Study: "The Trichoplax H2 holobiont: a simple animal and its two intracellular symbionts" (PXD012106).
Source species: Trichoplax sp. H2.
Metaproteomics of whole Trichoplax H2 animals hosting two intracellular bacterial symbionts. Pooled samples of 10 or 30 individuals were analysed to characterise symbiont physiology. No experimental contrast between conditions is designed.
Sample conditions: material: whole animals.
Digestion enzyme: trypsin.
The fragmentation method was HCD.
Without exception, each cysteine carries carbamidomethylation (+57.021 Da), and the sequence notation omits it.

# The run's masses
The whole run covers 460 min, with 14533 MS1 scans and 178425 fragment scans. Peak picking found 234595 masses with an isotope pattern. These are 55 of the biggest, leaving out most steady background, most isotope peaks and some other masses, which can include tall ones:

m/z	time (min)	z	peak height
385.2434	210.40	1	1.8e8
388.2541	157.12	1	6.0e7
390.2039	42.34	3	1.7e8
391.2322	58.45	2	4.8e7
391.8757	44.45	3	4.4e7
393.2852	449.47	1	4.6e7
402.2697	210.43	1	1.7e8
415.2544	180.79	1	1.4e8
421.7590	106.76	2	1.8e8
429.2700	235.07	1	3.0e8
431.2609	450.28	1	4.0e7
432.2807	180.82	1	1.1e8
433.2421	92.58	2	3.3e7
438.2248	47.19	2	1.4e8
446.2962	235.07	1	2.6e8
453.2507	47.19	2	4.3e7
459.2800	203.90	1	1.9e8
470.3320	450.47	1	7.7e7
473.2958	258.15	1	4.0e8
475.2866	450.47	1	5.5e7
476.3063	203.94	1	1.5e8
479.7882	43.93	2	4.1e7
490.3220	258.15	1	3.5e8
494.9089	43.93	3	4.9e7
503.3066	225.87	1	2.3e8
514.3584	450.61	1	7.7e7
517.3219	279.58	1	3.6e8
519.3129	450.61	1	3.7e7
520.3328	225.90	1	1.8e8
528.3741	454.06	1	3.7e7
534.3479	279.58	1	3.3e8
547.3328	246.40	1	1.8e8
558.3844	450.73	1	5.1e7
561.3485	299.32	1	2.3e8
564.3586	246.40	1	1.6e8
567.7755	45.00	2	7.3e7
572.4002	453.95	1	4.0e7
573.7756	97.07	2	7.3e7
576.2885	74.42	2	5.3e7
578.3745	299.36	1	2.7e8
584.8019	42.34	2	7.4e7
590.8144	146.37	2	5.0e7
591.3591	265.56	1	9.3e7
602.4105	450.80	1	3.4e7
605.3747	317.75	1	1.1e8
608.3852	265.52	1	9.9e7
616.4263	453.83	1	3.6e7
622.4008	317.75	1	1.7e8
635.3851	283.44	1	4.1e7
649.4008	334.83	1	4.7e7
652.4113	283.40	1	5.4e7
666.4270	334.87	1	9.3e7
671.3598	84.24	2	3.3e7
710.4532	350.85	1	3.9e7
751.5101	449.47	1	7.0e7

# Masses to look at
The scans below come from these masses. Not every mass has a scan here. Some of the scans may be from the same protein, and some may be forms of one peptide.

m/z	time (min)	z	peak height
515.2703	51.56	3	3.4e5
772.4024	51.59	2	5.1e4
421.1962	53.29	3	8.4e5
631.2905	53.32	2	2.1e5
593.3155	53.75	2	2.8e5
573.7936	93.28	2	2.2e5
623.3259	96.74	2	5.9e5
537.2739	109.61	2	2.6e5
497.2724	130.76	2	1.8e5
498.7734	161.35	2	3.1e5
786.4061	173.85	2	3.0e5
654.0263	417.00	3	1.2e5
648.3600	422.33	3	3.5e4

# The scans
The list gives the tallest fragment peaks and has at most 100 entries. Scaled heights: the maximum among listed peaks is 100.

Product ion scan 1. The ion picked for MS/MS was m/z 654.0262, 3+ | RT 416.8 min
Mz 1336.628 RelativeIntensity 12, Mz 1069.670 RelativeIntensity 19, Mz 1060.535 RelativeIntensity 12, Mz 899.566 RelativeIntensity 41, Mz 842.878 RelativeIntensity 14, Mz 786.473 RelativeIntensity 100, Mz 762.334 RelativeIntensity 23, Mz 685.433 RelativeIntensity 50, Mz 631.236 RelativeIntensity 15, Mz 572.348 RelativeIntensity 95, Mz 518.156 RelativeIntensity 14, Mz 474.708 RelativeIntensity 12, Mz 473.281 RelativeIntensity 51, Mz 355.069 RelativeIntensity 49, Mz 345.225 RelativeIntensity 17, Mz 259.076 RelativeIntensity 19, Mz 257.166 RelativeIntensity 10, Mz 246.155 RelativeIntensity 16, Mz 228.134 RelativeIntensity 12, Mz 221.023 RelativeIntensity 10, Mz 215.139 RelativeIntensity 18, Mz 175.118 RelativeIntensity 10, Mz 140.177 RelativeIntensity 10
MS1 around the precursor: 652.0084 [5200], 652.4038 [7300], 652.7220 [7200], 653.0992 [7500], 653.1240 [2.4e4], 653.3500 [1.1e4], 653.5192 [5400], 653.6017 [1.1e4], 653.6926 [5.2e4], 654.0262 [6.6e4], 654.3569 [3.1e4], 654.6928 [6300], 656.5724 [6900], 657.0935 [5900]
Marked peaks: 175.118 [y1], 246.155 [y2], 345.225 [y3], 473.281 [y4], 572.348 [y5], 685.433 [y6], 786.473 [y7], 899.566 [y8], 1069.670 [y10], 762.334 [b7], 259.076 [b2-H2O], 518.156 [b5-H2O], 631.236 [b6-H2O], 215.139 [LT internal], 228.134 [VQ internal]
First choice: EM[Oxidation]SGDLLQGLLTLVQVAR isolated at M+1 (confident, 99%)

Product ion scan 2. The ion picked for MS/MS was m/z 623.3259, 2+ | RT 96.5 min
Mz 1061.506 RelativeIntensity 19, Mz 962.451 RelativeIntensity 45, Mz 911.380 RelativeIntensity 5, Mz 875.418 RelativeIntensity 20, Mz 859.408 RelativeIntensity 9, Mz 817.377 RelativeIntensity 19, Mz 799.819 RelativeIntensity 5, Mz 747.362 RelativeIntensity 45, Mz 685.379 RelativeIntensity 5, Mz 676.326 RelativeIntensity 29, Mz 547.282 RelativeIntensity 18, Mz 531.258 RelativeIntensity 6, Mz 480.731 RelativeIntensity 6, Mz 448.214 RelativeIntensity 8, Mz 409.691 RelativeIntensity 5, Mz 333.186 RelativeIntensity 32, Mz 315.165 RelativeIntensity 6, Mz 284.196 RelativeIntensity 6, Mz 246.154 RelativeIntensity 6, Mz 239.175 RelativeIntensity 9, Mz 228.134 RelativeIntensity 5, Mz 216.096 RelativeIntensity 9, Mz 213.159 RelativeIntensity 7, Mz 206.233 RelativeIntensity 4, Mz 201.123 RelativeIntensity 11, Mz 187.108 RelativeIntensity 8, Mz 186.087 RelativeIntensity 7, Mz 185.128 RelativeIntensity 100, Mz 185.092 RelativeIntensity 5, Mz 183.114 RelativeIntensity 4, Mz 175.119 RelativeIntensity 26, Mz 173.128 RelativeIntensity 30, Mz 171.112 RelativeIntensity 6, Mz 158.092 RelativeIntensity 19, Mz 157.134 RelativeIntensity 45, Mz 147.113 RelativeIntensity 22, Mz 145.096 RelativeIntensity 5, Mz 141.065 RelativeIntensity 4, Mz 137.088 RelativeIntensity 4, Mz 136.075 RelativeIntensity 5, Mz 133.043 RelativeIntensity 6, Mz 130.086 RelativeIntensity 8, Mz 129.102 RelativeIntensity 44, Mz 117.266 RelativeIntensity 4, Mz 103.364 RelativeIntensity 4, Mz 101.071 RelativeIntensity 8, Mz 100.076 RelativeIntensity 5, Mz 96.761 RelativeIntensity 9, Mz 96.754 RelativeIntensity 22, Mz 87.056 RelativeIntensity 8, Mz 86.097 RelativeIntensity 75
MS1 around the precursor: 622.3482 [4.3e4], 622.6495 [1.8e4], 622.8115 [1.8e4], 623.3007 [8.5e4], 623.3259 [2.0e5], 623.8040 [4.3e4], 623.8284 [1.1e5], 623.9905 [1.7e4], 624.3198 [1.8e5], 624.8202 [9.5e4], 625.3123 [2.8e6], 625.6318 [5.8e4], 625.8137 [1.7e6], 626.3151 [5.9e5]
Marked peaks: 175.119 [y1], 333.186 [y3], 448.214 [y4], 547.282 [y5], 676.326 [y6], 747.362 [y7], 875.418 [y8], 962.451 [y9], 531.258 [y10(2+)], 185.128 [b2], 284.196 [b3], 158.092 [y1-NH3], 157.134 [a2], 171.112 [AV internal], 187.108 [VS internal], 216.096 [SQ internal], 315.165 [VSQ internal], 86.097 [immonium L/I], 101.071 [immonium Q]
First choice: IAVSQAEVDTGR (confident, 99%)

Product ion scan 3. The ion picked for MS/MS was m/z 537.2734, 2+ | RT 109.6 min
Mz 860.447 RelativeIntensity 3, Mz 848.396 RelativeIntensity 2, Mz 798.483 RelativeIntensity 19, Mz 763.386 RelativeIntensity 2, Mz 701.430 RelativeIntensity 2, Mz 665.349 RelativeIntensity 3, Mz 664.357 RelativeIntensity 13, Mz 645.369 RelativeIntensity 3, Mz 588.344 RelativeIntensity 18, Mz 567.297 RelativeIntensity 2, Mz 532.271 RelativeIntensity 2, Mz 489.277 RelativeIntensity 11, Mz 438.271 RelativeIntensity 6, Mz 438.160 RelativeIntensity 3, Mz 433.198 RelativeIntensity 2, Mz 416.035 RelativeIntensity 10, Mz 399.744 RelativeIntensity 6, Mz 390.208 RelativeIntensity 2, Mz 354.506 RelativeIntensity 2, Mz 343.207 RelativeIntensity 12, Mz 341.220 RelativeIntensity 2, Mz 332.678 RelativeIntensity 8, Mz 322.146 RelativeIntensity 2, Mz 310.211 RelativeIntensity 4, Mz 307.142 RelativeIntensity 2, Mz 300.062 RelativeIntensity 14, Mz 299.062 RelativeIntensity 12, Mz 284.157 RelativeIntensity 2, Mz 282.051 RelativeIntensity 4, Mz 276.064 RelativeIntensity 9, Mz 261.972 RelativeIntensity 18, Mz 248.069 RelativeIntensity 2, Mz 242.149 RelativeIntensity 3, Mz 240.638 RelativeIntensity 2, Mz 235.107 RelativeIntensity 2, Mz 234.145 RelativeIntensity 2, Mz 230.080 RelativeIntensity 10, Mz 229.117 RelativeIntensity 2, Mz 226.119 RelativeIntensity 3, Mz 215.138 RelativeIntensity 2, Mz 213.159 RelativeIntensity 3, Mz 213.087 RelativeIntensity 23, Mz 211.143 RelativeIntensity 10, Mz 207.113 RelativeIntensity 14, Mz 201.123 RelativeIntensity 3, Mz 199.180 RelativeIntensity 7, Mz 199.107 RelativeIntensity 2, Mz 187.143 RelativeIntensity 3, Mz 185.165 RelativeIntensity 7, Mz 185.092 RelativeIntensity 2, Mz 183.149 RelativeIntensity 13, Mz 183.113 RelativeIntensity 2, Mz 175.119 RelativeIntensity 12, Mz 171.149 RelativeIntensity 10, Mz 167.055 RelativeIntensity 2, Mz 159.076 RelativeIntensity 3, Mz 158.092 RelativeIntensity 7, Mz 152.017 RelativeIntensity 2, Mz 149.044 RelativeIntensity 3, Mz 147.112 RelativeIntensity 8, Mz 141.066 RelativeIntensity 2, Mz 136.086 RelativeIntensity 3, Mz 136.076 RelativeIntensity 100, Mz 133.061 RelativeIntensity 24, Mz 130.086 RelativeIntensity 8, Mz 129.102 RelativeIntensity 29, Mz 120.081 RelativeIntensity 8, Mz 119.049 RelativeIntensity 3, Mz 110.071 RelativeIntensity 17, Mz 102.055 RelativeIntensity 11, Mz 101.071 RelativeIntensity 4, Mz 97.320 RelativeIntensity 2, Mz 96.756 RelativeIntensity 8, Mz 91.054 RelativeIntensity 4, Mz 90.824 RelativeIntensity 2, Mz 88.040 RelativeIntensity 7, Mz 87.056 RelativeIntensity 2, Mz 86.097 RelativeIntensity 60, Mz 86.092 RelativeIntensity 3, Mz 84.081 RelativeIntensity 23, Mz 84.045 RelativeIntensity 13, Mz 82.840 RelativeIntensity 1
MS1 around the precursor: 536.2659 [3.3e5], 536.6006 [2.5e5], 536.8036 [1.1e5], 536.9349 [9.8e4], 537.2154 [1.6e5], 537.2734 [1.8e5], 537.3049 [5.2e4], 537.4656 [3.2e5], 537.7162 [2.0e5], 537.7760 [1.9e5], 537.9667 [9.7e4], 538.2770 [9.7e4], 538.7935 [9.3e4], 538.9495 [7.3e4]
Marked peaks: 175.119 [y1], 390.208 [y4], 489.277 [y5], 588.344 [y6], 701.430 [y7], 798.483 [y8], 399.744 [y8(2+)], 276.064 [b2], 158.092 [y1-NH3], 88.040 [a1], 248.069 [a2], 310.211 [PIV internal], 86.097 [immonium L/I]
First choice: DCPIVVAGSR (confident, 99%)

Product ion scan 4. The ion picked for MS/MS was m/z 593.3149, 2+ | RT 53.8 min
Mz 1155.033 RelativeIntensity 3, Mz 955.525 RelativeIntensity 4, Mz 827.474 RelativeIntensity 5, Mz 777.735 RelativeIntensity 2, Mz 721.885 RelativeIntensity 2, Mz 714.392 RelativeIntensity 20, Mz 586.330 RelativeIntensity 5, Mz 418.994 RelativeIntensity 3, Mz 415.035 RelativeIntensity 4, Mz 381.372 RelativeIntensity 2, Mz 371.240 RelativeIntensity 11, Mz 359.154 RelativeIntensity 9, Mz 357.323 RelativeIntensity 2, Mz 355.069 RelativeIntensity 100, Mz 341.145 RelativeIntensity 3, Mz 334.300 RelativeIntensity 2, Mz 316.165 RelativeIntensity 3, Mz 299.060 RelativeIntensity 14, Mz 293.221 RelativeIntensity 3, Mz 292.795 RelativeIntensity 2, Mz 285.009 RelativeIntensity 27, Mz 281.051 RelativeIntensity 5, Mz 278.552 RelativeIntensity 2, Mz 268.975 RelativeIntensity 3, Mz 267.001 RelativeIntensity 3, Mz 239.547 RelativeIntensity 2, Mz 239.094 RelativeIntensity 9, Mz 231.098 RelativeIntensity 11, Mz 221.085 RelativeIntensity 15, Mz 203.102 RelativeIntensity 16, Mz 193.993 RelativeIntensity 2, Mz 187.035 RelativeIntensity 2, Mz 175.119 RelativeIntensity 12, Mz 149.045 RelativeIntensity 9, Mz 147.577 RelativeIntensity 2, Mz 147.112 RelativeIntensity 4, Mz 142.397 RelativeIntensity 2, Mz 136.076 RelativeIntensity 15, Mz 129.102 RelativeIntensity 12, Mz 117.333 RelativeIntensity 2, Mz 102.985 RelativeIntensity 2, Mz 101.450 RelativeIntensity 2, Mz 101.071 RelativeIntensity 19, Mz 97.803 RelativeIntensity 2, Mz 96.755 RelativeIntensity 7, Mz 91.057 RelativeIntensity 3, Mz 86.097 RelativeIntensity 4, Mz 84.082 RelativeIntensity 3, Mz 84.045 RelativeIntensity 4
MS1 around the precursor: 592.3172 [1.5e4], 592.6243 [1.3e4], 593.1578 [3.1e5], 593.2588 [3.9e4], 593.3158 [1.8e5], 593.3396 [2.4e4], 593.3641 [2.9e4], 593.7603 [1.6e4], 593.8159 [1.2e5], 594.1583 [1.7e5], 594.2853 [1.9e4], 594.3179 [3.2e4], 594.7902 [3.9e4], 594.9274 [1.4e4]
Marked peaks: 175.119 [y1], 371.240 [y3], 586.330 [y5], 714.392 [y6], 827.474 [y7], 955.525 [y8], 231.098 [b2], 359.154 [b3], 341.145 [b3-H2O], 203.102 [a2], 84.045 [immonium E-H2O], 86.097 [immonium L/I], 101.071 [immonium Q]
First choice: TEQIQSQPVR (confident, 99%)

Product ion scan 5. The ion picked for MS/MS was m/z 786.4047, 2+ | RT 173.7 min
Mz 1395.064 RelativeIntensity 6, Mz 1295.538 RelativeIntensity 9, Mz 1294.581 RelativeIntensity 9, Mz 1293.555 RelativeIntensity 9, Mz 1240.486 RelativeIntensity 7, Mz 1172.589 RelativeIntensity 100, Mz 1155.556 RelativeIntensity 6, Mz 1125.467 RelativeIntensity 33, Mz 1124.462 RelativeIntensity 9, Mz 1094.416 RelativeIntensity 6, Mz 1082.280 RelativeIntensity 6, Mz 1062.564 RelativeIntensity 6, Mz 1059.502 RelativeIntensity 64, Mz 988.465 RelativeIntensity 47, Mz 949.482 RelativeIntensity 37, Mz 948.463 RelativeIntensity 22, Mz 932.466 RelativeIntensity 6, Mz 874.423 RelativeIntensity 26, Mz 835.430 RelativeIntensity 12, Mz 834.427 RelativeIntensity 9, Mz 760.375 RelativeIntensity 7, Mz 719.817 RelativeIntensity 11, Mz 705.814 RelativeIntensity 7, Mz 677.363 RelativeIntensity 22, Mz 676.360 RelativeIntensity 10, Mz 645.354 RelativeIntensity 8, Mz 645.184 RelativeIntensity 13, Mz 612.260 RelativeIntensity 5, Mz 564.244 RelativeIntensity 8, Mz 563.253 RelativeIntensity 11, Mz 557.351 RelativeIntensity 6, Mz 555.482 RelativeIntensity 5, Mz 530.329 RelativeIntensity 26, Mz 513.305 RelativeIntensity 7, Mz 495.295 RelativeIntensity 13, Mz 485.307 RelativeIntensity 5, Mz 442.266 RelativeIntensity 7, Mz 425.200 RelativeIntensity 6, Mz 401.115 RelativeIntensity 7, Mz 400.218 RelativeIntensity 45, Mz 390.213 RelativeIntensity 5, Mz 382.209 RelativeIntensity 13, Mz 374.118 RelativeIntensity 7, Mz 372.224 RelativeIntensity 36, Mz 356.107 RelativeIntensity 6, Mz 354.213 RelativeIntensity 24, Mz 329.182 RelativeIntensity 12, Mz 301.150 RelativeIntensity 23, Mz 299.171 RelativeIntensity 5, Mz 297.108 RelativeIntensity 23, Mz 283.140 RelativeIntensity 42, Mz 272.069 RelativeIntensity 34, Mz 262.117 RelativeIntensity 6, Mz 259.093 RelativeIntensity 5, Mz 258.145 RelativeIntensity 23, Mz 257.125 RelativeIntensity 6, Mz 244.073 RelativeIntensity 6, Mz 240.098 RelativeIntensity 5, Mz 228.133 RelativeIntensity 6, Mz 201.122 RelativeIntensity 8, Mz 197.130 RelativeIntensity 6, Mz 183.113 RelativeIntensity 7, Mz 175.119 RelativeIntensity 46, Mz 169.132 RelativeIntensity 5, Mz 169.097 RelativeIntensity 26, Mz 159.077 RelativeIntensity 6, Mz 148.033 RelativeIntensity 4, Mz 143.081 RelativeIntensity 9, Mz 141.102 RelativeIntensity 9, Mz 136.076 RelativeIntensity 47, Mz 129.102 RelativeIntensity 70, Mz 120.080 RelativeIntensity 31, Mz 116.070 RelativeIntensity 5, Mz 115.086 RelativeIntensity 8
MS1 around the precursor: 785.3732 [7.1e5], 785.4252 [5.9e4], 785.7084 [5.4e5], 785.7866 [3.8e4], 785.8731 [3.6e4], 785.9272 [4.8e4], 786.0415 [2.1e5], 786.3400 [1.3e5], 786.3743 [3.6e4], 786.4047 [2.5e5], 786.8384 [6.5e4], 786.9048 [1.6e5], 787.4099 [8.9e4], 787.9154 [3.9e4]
Marked peaks: 175.119 [y1], 530.329 [y4], 645.354 [y5], 760.375 [y6], 874.423 [y7], 988.465 [y8], 1059.502 [y9], 1172.589 [y10], 143.081 [b2], 301.150 [b4], 400.218 [b5], 513.305 [b6], 1155.556 [y10-NH3], 283.140 [b4-H2O], 382.209 [b5-H2O], 495.295 [b6-H2O], 115.086 [a2], 372.224 [a5], 485.307 [a6], 258.145 [TGV internal], 299.171 [LAN internal], 329.182 [ATGV internal]
First choice: AATGVLANNDDELIR (confident, 99%)
Likely also present: YRNEPDSFDPAINSATTEAVR (3+), giving 563.253 [b4], 676.360 [y6], 834.427 [y8], 1124.462 [b9]

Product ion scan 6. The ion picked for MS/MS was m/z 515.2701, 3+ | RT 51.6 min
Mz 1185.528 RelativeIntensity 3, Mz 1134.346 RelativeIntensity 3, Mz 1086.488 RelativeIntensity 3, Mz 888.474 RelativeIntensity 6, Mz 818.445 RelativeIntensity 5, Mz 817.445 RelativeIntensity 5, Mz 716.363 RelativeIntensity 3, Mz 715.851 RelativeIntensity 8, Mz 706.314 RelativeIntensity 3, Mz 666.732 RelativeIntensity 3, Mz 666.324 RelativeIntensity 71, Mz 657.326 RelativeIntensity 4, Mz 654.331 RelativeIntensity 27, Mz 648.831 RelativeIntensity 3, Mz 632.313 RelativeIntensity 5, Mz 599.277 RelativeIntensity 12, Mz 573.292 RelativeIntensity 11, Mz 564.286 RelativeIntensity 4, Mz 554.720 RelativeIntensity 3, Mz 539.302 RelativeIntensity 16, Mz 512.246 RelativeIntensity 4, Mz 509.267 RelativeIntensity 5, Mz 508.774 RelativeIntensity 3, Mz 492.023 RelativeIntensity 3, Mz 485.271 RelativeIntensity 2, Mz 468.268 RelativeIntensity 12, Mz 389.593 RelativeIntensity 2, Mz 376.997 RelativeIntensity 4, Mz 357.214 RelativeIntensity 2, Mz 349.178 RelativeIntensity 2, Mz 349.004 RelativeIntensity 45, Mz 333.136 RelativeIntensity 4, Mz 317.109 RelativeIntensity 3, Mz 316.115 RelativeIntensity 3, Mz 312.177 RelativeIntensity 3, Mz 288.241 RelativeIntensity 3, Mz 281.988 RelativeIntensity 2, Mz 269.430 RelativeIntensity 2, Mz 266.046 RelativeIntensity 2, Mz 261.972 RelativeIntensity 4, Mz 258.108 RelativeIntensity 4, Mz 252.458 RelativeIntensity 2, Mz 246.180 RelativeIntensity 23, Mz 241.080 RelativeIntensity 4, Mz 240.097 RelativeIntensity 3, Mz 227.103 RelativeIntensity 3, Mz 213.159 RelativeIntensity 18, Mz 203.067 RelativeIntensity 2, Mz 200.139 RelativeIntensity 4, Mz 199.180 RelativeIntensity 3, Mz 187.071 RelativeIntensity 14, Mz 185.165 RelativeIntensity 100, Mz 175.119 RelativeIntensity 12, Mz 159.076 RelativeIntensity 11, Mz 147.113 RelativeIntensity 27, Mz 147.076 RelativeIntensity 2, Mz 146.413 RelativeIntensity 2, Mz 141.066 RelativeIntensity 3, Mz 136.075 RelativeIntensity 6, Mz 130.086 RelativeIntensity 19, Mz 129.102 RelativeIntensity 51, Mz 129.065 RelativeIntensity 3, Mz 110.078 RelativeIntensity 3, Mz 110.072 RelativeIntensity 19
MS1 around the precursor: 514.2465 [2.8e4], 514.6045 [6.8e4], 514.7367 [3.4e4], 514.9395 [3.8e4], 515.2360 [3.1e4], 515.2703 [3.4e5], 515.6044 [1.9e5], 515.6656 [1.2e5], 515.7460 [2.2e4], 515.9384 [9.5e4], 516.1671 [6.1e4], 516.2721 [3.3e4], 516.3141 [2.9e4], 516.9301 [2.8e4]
Marked peaks: 147.113 [y1], 246.180 [y2], 817.445 [y7], 888.474 [y8], 508.774 [y9(2+)], 573.292 [y10(2+)], 666.324 [y12(2+)], 715.851 [y13(2+)], 213.159 [b2], 129.102 [y1-H2O], 130.086 [y1-NH3], 357.214 [y3-H2O], 564.286 [y10-H2O(2+)], 657.326 [y12-H2O(2+)], 185.165 [a2], 509.267 [parent-H2O(3+)], 129.065 [AG internal], 159.076 [GE-CO internal], 187.071 [GE internal], 240.097 [EQ-H2O internal], 258.108 [EQ internal], 316.115 [GEE internal], 818.445 [y7+i]
First choice: LVGEEQAGKQEEVK (confident, 99%)

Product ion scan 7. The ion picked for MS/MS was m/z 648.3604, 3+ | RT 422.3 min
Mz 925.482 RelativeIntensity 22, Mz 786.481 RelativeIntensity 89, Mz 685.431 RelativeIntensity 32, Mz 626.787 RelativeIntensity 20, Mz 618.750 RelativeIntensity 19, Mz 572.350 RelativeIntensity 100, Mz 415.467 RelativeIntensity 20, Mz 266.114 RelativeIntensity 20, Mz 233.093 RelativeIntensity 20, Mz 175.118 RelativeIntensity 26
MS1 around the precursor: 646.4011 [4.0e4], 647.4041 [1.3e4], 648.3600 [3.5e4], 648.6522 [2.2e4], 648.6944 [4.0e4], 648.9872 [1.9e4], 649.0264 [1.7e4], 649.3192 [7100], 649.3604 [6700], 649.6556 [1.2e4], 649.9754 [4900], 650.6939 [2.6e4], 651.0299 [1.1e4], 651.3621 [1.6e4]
Marked peaks: 175.118 [y1], 572.350 [y5], 685.431 [y6], 786.481 [y7], 233.093 [a2]
First choice: EMSGDLLQGLLTLVQVAR (tentative, 60%)

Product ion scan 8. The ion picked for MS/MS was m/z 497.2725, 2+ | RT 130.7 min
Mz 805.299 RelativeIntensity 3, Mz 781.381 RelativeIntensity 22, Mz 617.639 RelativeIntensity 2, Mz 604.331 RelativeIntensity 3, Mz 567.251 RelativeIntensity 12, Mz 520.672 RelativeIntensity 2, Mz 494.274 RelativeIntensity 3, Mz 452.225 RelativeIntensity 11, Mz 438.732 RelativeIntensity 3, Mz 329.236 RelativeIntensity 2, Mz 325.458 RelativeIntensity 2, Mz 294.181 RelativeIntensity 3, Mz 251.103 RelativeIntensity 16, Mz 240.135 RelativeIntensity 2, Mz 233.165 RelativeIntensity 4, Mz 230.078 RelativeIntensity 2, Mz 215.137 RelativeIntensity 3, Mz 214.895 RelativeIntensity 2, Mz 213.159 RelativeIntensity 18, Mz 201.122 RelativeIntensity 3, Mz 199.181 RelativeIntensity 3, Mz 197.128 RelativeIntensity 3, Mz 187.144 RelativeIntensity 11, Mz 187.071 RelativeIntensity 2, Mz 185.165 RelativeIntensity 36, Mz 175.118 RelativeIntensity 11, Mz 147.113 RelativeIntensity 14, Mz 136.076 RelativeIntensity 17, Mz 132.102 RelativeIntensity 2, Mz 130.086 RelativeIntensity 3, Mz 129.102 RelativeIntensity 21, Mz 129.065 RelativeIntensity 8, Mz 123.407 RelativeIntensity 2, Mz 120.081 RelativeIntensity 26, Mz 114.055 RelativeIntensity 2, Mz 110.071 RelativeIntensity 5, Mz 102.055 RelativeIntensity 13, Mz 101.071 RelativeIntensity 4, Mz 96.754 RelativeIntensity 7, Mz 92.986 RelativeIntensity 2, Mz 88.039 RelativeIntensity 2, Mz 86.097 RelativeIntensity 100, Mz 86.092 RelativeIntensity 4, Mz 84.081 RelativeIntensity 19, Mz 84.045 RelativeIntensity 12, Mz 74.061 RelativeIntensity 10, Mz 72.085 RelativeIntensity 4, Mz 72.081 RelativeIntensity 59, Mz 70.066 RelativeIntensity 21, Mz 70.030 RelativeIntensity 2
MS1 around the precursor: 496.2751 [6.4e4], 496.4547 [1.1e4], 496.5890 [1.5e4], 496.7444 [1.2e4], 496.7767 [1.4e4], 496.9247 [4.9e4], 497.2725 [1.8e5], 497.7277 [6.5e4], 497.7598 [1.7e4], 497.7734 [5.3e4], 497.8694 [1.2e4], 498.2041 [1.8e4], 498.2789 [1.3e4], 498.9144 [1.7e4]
Marked peaks: 175.118 [y1], 452.225 [y3], 567.251 [y4], 781.381 [y6], 213.159 [b2], 438.732 [y7-H2O(2+)], 185.165 [a2], 187.144 [LT-CO internal], 197.128 [LT-H2O internal], 215.137 [LT internal], 72.081 [immonium V], 74.061 [immonium T], 86.097 [immonium L/I], 88.039 [immonium D], 136.076 [immonium Y]
First choice: VLTLDYNR (fairly confident, 85%)

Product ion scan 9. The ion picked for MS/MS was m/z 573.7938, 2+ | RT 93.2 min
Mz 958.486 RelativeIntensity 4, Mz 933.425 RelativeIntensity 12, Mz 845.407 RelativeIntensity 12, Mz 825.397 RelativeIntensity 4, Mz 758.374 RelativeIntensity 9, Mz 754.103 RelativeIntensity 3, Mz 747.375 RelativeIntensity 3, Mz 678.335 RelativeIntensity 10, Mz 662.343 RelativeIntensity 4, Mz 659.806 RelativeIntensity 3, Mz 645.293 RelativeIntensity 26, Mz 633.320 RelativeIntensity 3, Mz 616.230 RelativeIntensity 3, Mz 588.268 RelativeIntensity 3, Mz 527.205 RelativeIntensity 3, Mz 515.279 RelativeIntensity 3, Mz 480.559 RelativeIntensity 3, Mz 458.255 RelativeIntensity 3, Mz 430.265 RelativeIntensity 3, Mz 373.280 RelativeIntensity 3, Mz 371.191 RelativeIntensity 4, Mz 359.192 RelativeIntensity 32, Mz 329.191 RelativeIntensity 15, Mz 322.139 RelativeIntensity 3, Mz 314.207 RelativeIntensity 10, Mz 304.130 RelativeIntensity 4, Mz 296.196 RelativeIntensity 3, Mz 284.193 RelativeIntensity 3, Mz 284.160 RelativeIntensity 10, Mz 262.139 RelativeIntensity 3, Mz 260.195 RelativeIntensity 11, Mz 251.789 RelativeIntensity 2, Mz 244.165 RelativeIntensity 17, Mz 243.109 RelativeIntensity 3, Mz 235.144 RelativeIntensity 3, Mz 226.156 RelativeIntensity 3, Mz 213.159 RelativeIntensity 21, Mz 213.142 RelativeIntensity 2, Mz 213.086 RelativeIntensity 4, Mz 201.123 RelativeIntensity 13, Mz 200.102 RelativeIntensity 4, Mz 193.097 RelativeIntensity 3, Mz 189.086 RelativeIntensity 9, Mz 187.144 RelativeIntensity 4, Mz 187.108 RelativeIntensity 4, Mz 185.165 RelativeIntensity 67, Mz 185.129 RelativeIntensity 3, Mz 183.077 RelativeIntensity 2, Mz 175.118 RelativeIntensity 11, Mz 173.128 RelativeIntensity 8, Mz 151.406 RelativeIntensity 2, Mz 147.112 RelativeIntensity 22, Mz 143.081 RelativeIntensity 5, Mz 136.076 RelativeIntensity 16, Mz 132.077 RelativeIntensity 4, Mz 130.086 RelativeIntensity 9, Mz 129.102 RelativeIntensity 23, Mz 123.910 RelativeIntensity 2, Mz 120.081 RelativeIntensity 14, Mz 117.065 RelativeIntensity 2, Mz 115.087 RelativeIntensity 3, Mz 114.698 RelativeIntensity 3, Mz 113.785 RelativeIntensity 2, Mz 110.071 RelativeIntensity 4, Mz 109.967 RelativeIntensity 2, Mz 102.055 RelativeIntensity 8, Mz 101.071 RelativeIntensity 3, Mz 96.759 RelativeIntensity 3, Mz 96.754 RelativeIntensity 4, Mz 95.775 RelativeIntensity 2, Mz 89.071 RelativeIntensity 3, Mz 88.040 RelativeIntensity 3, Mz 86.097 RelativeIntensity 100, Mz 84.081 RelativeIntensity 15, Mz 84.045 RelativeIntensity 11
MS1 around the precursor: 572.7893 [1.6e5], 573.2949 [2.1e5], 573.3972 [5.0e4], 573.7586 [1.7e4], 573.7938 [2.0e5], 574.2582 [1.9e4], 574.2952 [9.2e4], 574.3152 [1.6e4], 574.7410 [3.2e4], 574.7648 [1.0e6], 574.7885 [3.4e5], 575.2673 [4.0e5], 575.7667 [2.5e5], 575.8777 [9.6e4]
Marked peaks: 175.118 [y1], 329.191 [y3], 588.268 [y6], 645.293 [y7], 758.374 [y8], 845.407 [y9], 958.486 [y10], 189.086 [b2], 284.160 [b3-H2O], 371.191 [b4-H2O], 296.196 [ISL-H2O internal], 314.207 [ISL internal], 86.097 [immonium L/I], 88.040 [immonium D]
First choice: STISLGSGDGPR (confident, 99%)
Likely also present: EENNFGVPDK (2+), giving 147.112 [y1], 262.139 [y2], 359.192 [y3], 458.255 [y4], 515.279 [y5], 662.343 [y6]

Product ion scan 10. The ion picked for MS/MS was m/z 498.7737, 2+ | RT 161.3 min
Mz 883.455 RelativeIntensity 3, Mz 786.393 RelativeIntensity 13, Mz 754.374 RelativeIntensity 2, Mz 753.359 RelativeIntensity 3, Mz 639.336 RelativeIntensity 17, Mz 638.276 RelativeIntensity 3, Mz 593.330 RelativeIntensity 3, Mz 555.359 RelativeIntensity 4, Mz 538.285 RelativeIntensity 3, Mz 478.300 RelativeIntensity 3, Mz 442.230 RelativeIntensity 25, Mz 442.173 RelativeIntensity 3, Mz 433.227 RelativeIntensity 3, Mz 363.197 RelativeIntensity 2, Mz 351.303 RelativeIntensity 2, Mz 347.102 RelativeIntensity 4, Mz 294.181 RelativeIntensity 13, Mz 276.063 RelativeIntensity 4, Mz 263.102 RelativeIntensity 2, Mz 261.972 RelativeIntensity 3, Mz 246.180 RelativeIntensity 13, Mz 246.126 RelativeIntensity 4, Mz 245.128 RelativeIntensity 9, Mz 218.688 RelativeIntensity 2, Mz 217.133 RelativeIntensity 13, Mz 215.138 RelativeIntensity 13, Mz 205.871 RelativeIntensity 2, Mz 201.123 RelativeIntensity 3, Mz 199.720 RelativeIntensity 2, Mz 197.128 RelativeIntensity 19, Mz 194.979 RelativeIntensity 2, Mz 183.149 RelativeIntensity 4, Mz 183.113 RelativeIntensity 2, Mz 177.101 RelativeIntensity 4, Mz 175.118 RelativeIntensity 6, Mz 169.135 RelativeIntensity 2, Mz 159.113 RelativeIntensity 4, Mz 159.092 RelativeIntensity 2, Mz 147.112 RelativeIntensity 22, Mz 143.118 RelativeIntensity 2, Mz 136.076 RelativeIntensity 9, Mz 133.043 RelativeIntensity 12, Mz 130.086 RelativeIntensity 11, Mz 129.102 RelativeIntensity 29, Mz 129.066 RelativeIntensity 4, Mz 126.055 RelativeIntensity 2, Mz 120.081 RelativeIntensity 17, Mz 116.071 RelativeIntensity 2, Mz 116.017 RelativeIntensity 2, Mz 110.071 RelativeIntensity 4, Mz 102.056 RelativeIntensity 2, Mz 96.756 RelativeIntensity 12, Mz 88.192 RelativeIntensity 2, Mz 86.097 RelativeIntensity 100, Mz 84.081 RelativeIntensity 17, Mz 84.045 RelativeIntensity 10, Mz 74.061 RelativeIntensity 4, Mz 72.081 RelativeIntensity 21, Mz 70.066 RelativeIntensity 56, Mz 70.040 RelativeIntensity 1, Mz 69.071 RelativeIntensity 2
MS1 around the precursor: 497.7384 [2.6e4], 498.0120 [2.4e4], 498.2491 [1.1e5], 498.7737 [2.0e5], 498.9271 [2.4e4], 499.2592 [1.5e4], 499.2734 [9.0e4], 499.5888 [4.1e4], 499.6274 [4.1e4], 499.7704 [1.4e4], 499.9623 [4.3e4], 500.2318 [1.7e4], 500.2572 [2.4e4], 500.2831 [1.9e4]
Marked peaks: 147.112 [y1], 246.180 [y2], 538.285 [y4], 639.336 [y5], 786.393 [y6], 883.455 [y7], 442.230 [y7(2+)], 129.102 [y1-H2O], 130.086 [y1-NH3], 433.227 [y7-H2O(2+)], 183.149 [a2], 217.133 [PF-CO internal], 245.128 [PF internal], 638.276 [PFTYE internal], 70.066 [immonium P], 72.081 [immonium V], 74.061 [immonium T], 84.045 [immonium E-H2O], 84.081 [immonium K-NH3], 86.097 [immonium L/I], 102.056 [immonium E], 120.081 [immonium F], 136.076 [immonium Y]
First choice: IPFTYEVK (confident, 99%)

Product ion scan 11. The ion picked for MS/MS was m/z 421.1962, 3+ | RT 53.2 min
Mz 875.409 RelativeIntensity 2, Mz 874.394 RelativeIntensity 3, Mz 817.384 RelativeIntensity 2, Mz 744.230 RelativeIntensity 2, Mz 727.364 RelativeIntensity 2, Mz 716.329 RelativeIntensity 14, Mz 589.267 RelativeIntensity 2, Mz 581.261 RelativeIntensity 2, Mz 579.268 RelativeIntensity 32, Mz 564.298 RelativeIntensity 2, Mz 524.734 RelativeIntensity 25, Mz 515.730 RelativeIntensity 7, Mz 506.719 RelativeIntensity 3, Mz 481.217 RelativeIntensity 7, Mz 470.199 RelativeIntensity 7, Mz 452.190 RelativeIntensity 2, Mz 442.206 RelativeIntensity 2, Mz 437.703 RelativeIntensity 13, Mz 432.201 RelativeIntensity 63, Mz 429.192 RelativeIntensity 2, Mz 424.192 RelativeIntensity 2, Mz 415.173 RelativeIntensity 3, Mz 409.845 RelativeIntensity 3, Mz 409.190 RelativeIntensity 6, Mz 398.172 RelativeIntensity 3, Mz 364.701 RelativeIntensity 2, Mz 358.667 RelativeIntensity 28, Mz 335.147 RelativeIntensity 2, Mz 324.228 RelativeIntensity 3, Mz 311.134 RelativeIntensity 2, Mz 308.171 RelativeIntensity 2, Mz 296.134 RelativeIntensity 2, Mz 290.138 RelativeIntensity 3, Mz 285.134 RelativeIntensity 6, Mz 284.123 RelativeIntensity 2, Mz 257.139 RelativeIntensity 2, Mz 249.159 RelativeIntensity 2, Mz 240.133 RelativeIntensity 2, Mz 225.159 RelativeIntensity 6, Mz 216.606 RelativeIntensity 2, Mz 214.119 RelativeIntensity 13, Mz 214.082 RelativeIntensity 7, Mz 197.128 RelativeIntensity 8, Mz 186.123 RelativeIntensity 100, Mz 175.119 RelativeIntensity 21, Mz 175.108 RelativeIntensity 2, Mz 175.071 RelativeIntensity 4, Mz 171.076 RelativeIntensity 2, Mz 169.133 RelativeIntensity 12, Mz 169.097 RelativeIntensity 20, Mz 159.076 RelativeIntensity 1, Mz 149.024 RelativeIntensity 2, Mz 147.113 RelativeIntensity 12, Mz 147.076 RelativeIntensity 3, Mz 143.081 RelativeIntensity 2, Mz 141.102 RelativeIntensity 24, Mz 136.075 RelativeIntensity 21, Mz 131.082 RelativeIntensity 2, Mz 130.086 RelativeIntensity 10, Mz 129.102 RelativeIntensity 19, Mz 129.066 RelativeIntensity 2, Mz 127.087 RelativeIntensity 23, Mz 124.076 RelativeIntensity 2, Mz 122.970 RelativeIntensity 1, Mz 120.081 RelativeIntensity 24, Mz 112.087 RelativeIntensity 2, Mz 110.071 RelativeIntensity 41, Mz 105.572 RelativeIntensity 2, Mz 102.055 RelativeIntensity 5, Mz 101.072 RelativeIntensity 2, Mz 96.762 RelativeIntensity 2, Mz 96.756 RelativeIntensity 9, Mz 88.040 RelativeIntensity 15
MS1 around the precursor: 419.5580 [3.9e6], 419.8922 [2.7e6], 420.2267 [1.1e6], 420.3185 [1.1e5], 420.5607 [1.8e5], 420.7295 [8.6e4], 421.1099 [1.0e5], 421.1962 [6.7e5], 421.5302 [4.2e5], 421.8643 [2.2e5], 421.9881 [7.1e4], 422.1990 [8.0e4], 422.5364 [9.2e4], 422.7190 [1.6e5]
Marked peaks: 175.119 [y1], 335.147 [y2], 432.201 [y3], 216.606 [y3(2+)], 579.268 [y4], 290.138 [y4(2+)], 716.329 [y5], 358.667 [y5(2+)], 817.384 [y6], 409.190 [y6(2+)], 874.394 [y7], 437.703 [y7(2+)], 481.217 [y8(2+)], 524.734 [y9(2+)], 214.119 [b2], 415.173 [y3-NH3], 429.192 [y7-NH3(2+)], 515.730 [y9-H2O(2+)], 284.123 [b3-NH3], 186.123 [a2], 131.082 [GT-CO internal], 147.076 [SS-CO internal], 159.076 [GT internal], 175.071 [SS internal], 257.139 [HF-CO internal], 285.134 [HF internal], 296.134 [GTH internal], 110.071 [immonium H], 112.087 [immonium R-NH3], 120.081 [immonium F]
First choice: NVSSGTHFPCR (confident, 99%)

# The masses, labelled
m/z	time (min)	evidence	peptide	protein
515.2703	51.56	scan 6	LVGEEQAGKQEEVK	Small ribosomal subunit protein mS31 (B3RNQ7)
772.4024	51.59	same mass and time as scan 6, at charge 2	LVGEEQAGKQEEVK	Small ribosomal subunit protein mS31 (B3RNQ7)
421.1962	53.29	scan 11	NVSSGTHFPCR	Transmembrane 9 superfamily member (B3S4P8)
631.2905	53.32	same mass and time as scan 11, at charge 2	NVSSGTHFPCR	Transmembrane 9 superfamily member (B3S4P8)
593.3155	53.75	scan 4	TEQIQSQPVR	Small ribosomal subunit protein mS31 (B3RNQ7)
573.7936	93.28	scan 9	STISLGSGDGPR	Small ribosomal subunit protein mS31 (B3RNQ7)
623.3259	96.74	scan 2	IAVSQAEVDTGR	Annexin (B3RPM7)
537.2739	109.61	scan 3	DCPIVVAGSR	Dolichyl-phosphate beta-glucosyltransferase (B3RY24)
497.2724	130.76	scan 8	VLTLDYNR	Dolichyl-phosphate beta-glucosyltransferase (B3RY24)
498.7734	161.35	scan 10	IPFTYEVK	Transmembrane 9 superfamily member (B3S4P8)
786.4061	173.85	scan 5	AATGVLANNDDELIR	Annexin (B3RPM7)
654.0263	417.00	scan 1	EM[Oxidation]SGDLLQGLLTLVQVAR isolated at M+1	Annexin (B3RPM7)
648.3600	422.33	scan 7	EMSGDLLQGLLTLVQVAR (uncertain)	Annexin (B3RPM7), if the peptide is right

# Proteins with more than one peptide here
- Scans 1, 2 and 5: 3 peptides of Annexin (TRIADDRAFT_53595, B3RPM7, Trichoplax adhaerens). These scans cover residues 227-244 and 256-282 of its 318 residues. Scan 7 may belong here too.
- Scans 3 and 8: 2 peptides of Dolichyl-phosphate beta-glucosyltransferase (TRIADDRAFT_25674, B3RY24, Trichoplax adhaerens). These scans cover residues 113-120 and 169-178 of its 304 residues.
- Scans 4, 6 and 9: 3 peptides of Small ribosomal subunit protein mS31 (TRIADDRAFT_53252, B3RNQ7, Trichoplax adhaerens). These scans cover residues 143-156, 159-168 and 236-247 of its 382 residues.
- Scans 10 and 11: 2 peptides of Transmembrane 9 superfamily member (TRIADDRAFT_29152, B3S4P8, Trichoplax adhaerens). These scans cover residues 182-189 and 412-422 of its 582 residues.